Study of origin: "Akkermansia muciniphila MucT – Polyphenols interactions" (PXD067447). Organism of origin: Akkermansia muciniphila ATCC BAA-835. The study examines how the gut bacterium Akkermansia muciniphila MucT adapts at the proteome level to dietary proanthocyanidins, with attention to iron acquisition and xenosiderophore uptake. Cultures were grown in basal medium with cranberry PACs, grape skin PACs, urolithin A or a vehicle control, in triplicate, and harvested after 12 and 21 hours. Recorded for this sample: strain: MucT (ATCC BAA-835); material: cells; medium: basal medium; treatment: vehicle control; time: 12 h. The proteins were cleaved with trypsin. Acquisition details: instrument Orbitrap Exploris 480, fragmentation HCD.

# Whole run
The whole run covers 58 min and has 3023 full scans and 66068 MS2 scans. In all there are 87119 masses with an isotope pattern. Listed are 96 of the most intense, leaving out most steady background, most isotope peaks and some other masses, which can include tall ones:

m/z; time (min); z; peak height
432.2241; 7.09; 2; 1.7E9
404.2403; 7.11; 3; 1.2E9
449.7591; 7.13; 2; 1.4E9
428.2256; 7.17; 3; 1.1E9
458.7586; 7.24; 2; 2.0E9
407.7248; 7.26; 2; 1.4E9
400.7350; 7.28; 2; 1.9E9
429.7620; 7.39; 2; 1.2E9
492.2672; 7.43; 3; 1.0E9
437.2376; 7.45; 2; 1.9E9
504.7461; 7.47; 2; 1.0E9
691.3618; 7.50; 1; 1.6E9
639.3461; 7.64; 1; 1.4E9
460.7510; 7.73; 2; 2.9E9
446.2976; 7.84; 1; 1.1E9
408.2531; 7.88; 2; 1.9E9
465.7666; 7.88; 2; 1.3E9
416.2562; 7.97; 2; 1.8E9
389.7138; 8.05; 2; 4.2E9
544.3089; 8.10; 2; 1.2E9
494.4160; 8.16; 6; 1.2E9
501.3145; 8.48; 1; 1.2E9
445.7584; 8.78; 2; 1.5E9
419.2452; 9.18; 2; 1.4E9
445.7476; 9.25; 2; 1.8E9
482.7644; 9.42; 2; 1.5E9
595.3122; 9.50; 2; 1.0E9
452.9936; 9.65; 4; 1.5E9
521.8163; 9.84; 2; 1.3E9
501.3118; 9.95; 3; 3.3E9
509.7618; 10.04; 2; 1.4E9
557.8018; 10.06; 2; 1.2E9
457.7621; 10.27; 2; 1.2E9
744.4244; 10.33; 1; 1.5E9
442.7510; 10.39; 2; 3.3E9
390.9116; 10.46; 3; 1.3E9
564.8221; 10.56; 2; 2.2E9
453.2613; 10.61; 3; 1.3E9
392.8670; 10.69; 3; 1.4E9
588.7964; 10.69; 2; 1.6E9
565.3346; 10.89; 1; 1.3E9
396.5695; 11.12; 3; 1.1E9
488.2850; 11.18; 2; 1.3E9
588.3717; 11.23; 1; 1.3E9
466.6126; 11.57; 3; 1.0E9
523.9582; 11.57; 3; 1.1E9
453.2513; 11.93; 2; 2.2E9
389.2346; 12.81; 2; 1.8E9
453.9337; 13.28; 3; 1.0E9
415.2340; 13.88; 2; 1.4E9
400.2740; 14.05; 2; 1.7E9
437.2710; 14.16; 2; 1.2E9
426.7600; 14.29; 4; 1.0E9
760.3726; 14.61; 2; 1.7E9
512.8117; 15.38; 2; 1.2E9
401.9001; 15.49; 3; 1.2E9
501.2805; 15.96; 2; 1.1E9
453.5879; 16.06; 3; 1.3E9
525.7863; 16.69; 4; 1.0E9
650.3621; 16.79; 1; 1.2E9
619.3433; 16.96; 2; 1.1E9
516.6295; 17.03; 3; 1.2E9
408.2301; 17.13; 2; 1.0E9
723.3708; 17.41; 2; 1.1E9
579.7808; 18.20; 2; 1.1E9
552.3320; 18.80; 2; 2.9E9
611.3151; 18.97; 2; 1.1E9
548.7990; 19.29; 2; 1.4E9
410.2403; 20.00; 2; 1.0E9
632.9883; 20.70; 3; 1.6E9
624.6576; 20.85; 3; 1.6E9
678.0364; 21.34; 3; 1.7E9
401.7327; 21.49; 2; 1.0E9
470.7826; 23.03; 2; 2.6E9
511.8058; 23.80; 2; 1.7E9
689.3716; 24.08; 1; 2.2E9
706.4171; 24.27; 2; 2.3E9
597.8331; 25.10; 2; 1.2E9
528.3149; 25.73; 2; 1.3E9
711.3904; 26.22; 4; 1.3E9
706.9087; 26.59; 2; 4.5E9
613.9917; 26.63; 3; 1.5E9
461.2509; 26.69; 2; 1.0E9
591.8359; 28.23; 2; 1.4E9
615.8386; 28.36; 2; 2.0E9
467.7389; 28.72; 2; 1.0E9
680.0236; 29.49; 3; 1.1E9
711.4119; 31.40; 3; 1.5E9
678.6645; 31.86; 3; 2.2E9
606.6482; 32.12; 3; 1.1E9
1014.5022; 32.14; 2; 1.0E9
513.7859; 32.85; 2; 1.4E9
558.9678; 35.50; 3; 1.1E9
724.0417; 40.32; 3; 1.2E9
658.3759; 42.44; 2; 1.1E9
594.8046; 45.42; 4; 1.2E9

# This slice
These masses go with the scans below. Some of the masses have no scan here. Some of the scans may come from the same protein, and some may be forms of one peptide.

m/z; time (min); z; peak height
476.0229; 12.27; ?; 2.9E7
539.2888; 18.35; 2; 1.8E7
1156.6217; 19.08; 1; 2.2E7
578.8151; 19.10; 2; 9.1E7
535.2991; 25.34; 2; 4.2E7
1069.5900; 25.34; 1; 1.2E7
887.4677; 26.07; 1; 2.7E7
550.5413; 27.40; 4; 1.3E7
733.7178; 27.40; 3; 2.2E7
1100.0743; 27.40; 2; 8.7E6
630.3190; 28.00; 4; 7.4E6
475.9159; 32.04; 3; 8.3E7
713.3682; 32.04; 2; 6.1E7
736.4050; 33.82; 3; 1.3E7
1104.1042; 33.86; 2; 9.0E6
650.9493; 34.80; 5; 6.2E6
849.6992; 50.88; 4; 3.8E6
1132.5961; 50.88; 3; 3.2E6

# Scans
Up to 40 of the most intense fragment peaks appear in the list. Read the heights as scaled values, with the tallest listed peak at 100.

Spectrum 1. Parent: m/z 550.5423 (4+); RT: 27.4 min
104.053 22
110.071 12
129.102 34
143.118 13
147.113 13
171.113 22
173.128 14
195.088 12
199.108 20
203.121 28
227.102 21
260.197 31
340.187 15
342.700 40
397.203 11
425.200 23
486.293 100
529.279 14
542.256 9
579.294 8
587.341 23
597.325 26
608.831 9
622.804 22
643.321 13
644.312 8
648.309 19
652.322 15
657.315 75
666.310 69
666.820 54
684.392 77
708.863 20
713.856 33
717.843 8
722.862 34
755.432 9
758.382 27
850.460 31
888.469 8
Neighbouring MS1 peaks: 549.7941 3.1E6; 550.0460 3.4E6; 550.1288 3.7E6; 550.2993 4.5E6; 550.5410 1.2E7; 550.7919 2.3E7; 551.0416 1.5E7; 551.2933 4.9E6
First choice: MVGHYWLRNSSLAPTPELK
Conf.: high, 99%
Source protein: Glucose-6-phosphate isomerase (pgi, B2UNS2)
Ions assigned:
y4 486.293
y6 684.392
b11-H2O²⁺ 657.315
y6²⁺ 342.700
b12²⁺ 722.862
y1-H2O 129.102
b12-H2O²⁺ 713.856
y2 260.197
a2 203.121
b13²⁺ 758.382
y5 587.341
b4 425.200
internal-PT-CO 171.113
b10²⁺ 622.804
immonium M 104.053
internal-PE 227.102
internal-PT 199.108
internal-PEL 340.187
y1 147.113
internal-GH 195.088
immonium H 110.071
a4 397.203
y7 755.432

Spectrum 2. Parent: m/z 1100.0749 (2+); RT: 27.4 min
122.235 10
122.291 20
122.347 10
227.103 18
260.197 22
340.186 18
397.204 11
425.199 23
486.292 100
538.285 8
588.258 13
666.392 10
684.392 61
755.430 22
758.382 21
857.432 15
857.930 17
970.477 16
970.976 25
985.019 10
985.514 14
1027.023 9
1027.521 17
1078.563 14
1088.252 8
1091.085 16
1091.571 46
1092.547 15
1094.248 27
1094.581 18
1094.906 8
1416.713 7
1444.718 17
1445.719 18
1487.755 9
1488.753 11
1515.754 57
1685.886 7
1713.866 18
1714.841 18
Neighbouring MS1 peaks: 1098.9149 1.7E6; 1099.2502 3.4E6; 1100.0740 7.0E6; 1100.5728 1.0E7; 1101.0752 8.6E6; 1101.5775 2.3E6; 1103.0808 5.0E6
The same neutral mass as scan 1, in a different charge state and at about the same time. Shared peaks include that scan's b4, b13²⁺, y2, y4, y6 and y7.
First choice: MVGHYWLRNSSLAPTPELK
Conf.: fairly high, 90%
Source protein: Glucose-6-phosphate isomerase (pgi, B2UNS2)
Ions assigned:
y4 486.292
y6 684.392
b13 1515.754
prec-NH3²⁺ 1091.571
b17²⁺ M+1 970.976
b4 425.199
y2 260.197
y7 755.430
b13²⁺ 758.382
internal-PE 227.103
internal-PEL 340.186
b12 M+1 1445.719
b15 1713.866
b18²⁺ M+1 1027.521
b12 1444.718
b15²⁺ M+1 857.930
b17²⁺ 970.477
b15²⁺ 857.432
y17²⁺ M+1 985.514
b5 588.258
a4 397.204
a13 M+1 1488.753
y17²⁺ 985.019
b18²⁺ 1027.023
a13 1487.755
internal-PTPEL 538.285
a12 1416.713

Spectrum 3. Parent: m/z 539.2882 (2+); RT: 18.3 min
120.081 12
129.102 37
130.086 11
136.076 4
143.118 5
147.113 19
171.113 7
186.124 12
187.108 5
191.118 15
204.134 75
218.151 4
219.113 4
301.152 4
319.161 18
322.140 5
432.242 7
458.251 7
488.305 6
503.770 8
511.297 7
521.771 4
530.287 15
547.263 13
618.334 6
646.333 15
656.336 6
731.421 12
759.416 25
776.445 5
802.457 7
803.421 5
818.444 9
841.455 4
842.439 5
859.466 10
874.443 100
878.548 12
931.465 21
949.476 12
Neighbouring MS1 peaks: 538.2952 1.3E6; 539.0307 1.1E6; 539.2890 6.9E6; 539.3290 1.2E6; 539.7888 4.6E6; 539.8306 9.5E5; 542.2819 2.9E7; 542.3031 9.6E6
First choice: AFGRDVLDGK
Conf.: high, 99%
Source protein: Glucose-6-phosphate isomerase (pgi, B2UNS2)
Ions assigned:
b8 874.443
y2 204.134
y1-H2O 129.102
b7 759.416
b9 931.465
y1 147.113
y3 319.161
a2 191.118
b6 646.333
prec-H2O²⁺ 530.287
b5 547.263
a7 731.421
immonium F 120.081
y2-H2O 186.124
y1-NH3 130.086
y8 859.466
y9²⁺ 503.770
a6 618.334
y8-NH3 842.439
y2-NH3 187.108
y3-H2O 301.152
y8-H2O 841.455
b2 219.113

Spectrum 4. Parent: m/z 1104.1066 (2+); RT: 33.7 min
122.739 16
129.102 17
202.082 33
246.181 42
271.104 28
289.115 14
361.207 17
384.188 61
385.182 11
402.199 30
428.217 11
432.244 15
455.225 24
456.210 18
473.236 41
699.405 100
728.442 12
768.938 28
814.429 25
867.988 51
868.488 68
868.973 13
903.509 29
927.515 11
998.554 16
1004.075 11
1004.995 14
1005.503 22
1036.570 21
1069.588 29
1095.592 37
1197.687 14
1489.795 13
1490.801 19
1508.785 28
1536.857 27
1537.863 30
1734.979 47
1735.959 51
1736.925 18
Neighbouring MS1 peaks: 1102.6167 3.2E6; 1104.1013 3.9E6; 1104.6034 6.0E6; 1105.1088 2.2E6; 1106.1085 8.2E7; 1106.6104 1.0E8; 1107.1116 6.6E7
First choice: NSSLAPTPELKAAIDGPLADVK
Conf.: high, 99%
Source protein: Glucose-6-phosphate isomerase (pgi, B2UNS2)
Ions assigned:
y7 699.405
y17²⁺ M+1 868.488
b4-H2O 384.188
y17²⁺ 867.988
y17 1734.979
y2 246.181
b5 473.236
prec-NH3²⁺ 1095.592
b2 202.082
y15 M+1 1537.863
b4 402.199
y18²⁺ 903.509
y11 1069.588
b3-H2O 271.104
b15 1508.785
y15²⁺ 768.938
y15 1536.857
y8 814.429
b5-H2O 455.225
b15-H2O 1490.801
b5-NH3 456.210
y3 361.207
y1-H2O 129.102
y10 998.554
y4 432.244
y12 1197.687
b3 289.115
y9 927.515

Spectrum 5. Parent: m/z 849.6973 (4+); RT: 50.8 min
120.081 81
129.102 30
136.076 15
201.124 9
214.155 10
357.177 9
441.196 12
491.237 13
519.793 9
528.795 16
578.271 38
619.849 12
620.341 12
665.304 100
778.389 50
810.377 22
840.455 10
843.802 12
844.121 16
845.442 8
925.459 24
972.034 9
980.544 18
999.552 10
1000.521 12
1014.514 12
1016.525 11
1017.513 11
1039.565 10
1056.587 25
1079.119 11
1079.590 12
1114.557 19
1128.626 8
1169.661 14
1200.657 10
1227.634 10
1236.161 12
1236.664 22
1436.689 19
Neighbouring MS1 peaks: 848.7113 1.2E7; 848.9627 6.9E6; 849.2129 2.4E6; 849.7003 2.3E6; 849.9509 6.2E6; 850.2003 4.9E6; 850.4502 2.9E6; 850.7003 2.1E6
First choice: QLVRYPELGISLDFSKLPLDDAFLSSMQGR
Conf.: fairly high, 90%
Source protein: Glucose-6-phosphate isomerase (pgi, B2UNS2)
Ions assigned:
y6 665.304
immonium F 120.081
y7 778.389
y5 578.271
b9 1056.587
y8 925.459
b22²⁺ M+1 1236.664
y13 1436.689
b17²⁺ 980.544
b9²⁺ 528.795
immonium Y 136.076
b10 1169.661
y4 491.237
b22²⁺ 1236.161
b11-H2O²⁺ 619.849
internal-PLDD 441.196
b11-NH3²⁺ 620.341
b8 999.552
b21²⁺ 1200.657
a2 214.155
b22-NH3²⁺ 1227.634
b9-NH3 1039.565
internal-IS 201.124
b17-NH3²⁺ 972.034
b9-H2O²⁺ 519.793
prec-NH3⁴⁺ 845.442

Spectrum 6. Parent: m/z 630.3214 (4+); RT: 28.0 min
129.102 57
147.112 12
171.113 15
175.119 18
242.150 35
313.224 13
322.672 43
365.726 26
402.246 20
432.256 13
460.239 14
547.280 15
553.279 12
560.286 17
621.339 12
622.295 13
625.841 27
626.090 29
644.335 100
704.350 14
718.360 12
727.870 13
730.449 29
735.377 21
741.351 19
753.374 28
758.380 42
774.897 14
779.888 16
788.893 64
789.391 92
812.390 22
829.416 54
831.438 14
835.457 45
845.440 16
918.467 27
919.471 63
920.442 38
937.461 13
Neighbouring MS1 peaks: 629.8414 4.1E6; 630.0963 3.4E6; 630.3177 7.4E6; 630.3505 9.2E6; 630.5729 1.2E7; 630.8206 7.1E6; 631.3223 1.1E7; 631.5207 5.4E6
First choice: IDRAFADMKALESGAIANPDEKR
Conf.: fairly high, 90%
Source protein: Glucose-6-phosphate isomerase (pgi, B2UNS2)
Ions assigned:
y5 644.335
b7 789.391
b15²⁺ 788.893
y7 829.416
y5²⁺ 322.672
y6 758.380
internal-GAI 242.150
b14²⁺ 753.374
y7-NH3 812.390
y6-NH3 741.351
y1 175.119
b10²⁺ 560.286
b15-H2O²⁺ 779.888
b16²⁺ 845.440
y4 547.280
internal-KAL 313.224
y3 432.256

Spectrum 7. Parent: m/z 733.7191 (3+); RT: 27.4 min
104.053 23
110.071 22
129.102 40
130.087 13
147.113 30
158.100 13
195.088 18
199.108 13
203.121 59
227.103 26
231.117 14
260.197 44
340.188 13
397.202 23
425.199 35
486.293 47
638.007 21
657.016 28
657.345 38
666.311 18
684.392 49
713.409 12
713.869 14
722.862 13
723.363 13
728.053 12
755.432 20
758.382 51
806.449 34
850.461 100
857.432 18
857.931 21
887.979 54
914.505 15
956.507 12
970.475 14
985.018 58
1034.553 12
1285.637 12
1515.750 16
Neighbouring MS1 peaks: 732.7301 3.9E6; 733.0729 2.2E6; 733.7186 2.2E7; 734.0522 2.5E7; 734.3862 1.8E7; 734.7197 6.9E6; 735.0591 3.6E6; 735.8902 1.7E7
The same neutral mass as scan 2, in a different charge state and at about the same time. Shared peaks include that scan's b13²⁺, b15²⁺, b17²⁺, y2, y4, y6, y7 and y17²⁺.
First choice: MVGHYWLRNSSLAPTPELK
Conf.: high, 99%
Source protein: Glucose-6-phosphate isomerase (pgi, B2UNS2)
Ions assigned:
a2 203.121
y17²⁺ 985.018
y15²⁺ 887.979
b13²⁺ 758.382
y6 684.392
y4 486.293
y2 260.197
y1-H2O 129.102
y17³⁺ M+1 657.345
b4 425.199
y14²⁺ 806.449
y1 147.113
y17³⁺ 657.016
internal-PE 227.103
immonium M 104.053
a4 397.202
immonium H 110.071
b15²⁺ M+1 857.931
y16³⁺ 638.007
y7 755.432
internal-GH 195.088
b11²⁺ 666.311
b15²⁺ 857.432
b13 1515.750
b17²⁺ 970.475
b2 231.117
b12²⁺ M+1 723.363
b12²⁺ 722.862
internal-PT 199.108
internal-PEL 340.188
y1-NH3 130.087
y13²⁺ 713.409
y18²⁺ 1034.553
y16²⁺ 956.507

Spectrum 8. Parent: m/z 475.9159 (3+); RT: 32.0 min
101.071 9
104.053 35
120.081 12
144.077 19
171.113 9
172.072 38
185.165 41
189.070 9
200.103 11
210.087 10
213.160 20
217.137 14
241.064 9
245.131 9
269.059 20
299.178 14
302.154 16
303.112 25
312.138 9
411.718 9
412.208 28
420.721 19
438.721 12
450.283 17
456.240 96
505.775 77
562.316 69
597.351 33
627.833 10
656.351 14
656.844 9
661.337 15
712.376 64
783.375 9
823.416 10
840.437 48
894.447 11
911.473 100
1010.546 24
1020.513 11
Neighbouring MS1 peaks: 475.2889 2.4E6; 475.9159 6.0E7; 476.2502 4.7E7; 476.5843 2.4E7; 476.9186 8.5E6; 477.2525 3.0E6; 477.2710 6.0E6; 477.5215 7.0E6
First choice: NGMLVAQDFFRK
Conf.: high, 99%
Source protein: Glucose-6-phosphate isomerase (pgi, B2UNS2)
Ions assigned:
y7 911.473
y7²⁺ 456.240
y8²⁺ 505.775
y9²⁺ 562.316
y5 712.376
y6 840.437
internal-LV-CO 185.165
b2 172.072
immonium M 104.053
y4 597.351
y6-NH3²⁺ 412.208
b3 303.112
y8 1010.546
internal-LV 213.160
a2 144.077
y6²⁺ 420.721
y3 450.283
internal-GML 302.154
y4²⁺ 299.178
y11²⁺ 656.351
internal-ML-CO 217.137
immonium F 120.081
y7-NH3 894.447
internal-AQ 200.103
y6-NH3 823.416
y10²⁺ 627.833
y6-H2O²⁺ 411.718
immonium Q 101.071
internal-VA 171.113
internal-GM 189.070
internal-ML 245.131

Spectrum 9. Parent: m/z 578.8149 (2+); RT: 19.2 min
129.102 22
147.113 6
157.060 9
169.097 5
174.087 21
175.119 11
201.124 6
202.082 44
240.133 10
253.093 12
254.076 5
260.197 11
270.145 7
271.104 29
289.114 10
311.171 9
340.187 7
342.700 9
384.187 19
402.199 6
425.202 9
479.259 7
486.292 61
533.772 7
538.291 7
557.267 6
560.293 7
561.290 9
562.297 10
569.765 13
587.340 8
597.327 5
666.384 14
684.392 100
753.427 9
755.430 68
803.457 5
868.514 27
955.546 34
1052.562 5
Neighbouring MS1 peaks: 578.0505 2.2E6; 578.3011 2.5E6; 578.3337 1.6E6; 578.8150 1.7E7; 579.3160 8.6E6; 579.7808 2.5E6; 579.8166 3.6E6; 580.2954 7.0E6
Relative to scan 2, the neutral mass is about 1042.52 Da lighter. Shared peaks include that scan's y2, y4, y6 and y7. Moved by the same mass: scan 2's b12 to 402.199 (b4 here).
First choice: NSSLAPTPELK
Conf.: high, 99%
Source protein: Glucose-6-phosphate isomerase (pgi, B2UNS2)
Ions assigned:
y6 684.392
y7 755.430
y4 486.292
b2 202.082
y9 955.546
b3-H2O 271.104
y8 868.514
y1-H2O 129.102
a2 174.087
b4-H2O 384.187
y6-H2O 666.384
y2 260.197
b3 289.114
y6²⁺ 342.700
internal-PTPE 425.202
y5 587.340
internal-APT 270.145
internal-PEL 340.187
internal-PTPEL 538.291
y1 147.113
b4 402.199
internal-SL 201.124
internal-AP 169.097

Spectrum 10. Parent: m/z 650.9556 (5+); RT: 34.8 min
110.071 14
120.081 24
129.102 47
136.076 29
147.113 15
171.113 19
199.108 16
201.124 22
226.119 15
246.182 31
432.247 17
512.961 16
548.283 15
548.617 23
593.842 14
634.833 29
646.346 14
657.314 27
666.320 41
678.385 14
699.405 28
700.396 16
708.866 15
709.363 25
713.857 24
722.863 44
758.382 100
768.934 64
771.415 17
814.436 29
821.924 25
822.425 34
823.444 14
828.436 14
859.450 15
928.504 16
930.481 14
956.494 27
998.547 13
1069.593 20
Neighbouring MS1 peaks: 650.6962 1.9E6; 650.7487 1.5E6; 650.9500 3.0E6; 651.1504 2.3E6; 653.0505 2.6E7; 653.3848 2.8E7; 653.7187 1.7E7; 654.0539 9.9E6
First choice: MVGHYWLRNSSLAPTPELKAAIDGPLADVK picked at isotope +1
Conf.: medium, 70%
Alternative assignments: M[Oxidation]VGHYWLRNSALAPTPELKAAIDGPLADVK picked at isotope +1, very low, 20%
Source protein: Glucose-6-phosphate isomerase (pgi, B2UNS2), if the peptide is right
Ions assigned, assuming the first:
b13²⁺ 758.382
y15²⁺ 768.934
y1-H2O 129.102
b12²⁺ 722.863
b11²⁺ 666.320
y2 246.182
y8 814.436
immonium Y 136.076
y7 699.405
b11-H2O²⁺ 657.314
b12-H2O²⁺ 713.857
internal-SL 201.124
y11 1069.593
internal-PT-CO 171.113
y4 432.247
internal-PT 199.108
y15³⁺ 512.961
y1 147.113
immonium H 110.071
y10 998.547

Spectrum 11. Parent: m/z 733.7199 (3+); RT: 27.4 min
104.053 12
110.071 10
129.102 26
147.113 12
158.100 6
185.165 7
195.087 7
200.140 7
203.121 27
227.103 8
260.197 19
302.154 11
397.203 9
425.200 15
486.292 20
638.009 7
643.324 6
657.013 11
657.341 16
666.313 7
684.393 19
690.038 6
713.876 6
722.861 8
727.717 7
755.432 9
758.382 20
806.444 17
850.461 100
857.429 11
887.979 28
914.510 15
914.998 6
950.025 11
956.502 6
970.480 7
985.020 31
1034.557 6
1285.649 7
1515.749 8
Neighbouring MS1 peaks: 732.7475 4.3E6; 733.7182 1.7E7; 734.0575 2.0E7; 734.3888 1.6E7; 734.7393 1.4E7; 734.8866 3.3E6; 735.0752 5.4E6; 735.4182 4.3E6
The same neutral mass as scan 1, at another charge and at about the same time. The peaks in common include scan 1's b4, b12²⁺, b13²⁺, y1, y2, y4, y6 and y7.
First choice: MVGHYWLRNSSLAPTPELK
Conf.: high, 99%
Source protein: Glucose-6-phosphate isomerase (pgi, B2UNS2)
Ions assigned:
y17²⁺ 985.020
y15²⁺ 887.979
a2 203.121
y1-H2O 129.102
b13²⁺ 758.382
y4 486.292
y2 260.197
y6 684.393
y14²⁺ 806.444
y17³⁺ M+1 657.341
b4 425.200
y1 147.113
immonium M 104.053
y17³⁺ 657.013
b15²⁺ 857.429
immonium H 110.071
a4 397.203
y7 755.432
internal-PE 227.103
b13 1515.749
b12²⁺ 722.861
b17²⁺ 970.480
y16³⁺ 638.009
b11²⁺ 666.313
internal-GH 195.087
prec-H2O³⁺ 727.717
y18²⁺ 1034.557
y18³⁺ 690.038
y16²⁺ 956.502

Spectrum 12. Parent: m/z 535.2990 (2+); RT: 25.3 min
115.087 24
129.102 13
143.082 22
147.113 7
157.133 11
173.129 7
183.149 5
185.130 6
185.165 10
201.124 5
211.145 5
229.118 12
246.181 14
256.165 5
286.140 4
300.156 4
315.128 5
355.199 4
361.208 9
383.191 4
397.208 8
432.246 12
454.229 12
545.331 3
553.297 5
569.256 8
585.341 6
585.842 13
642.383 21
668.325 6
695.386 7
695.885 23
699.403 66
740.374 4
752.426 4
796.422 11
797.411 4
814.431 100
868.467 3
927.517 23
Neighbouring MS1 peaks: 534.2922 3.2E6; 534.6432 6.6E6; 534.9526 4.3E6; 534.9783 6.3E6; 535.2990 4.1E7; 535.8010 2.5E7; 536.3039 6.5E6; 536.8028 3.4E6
Compared with scan 4, this peptide measures about 1137.62 Da lighter. Recurring here: that scan's y2, y3, y4, y7, y8 and y9.
First choice: AAIDGPLADVK
Conf.: high, 99%
Source protein: Glucose-6-phosphate isomerase (pgi, B2UNS2)
Ions assigned:
y8 814.431
y7 699.403
a2 115.087
y9 927.517
b2 143.082
y6 642.383
y2 246.181
y1-H2O 129.102
internal-ID 229.118
y4 432.246
internal-AI-CO 157.133
y8-H2O 796.422
y3 361.208
internal-PLAD 397.208
y1 147.113
internal-AI 185.130
b3 256.165
internal-ID-CO 201.124
internal-PL 211.145
internal-PL-CO 183.149
y8-NH3 797.411
internal-IDG 286.140
internal-AID 300.156
internal-IDGP 383.191
y5 545.331

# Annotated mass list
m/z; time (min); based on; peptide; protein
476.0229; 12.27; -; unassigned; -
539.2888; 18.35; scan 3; AFGRDVLDGK; pgi
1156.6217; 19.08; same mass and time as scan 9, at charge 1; NSSLAPTPELK; pgi
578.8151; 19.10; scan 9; NSSLAPTPELK; pgi
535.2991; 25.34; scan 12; AAIDGPLADVK; pgi
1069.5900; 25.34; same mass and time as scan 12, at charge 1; AAIDGPLADVK; pgi
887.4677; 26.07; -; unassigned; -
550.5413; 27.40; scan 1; MVGHYWLRNSSLAPTPELK; pgi
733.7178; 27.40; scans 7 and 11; MVGHYWLRNSSLAPTPELK; pgi
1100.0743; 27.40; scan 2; MVGHYWLRNSSLAPTPELK; pgi
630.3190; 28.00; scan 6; IDRAFADMKALESGAIANPDEKR; pgi
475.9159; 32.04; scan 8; NGMLVAQDFFRK; pgi
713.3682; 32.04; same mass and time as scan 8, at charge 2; NGMLVAQDFFRK; pgi
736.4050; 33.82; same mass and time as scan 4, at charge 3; NSSLAPTPELKAAIDGPLADVK; pgi
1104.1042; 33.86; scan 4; NSSLAPTPELKAAIDGPLADVK; pgi
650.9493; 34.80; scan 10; MVGHYWLRNSSLAPTPELKAAIDGPLADVK picked at isotope +1 (uncertain); pgi, if the peptide is right
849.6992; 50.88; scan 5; QLVRYPELGISLDFSKLPLDDAFLSSMQGR; pgi
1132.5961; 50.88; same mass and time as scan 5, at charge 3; QLVRYPELGISLDFSKLPLDDAFLSSMQGR; pgi

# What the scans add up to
- Scans 1, 2, 3, 4, 5, 6, 7, 8, 9, 11 and 12: 8 peptides of Glucose-6-phosphate isomerase (pgi, B2UNS2). These scans cover residues 10-102 and 179-190 of its 515 residues. Scan 10 may belong here too.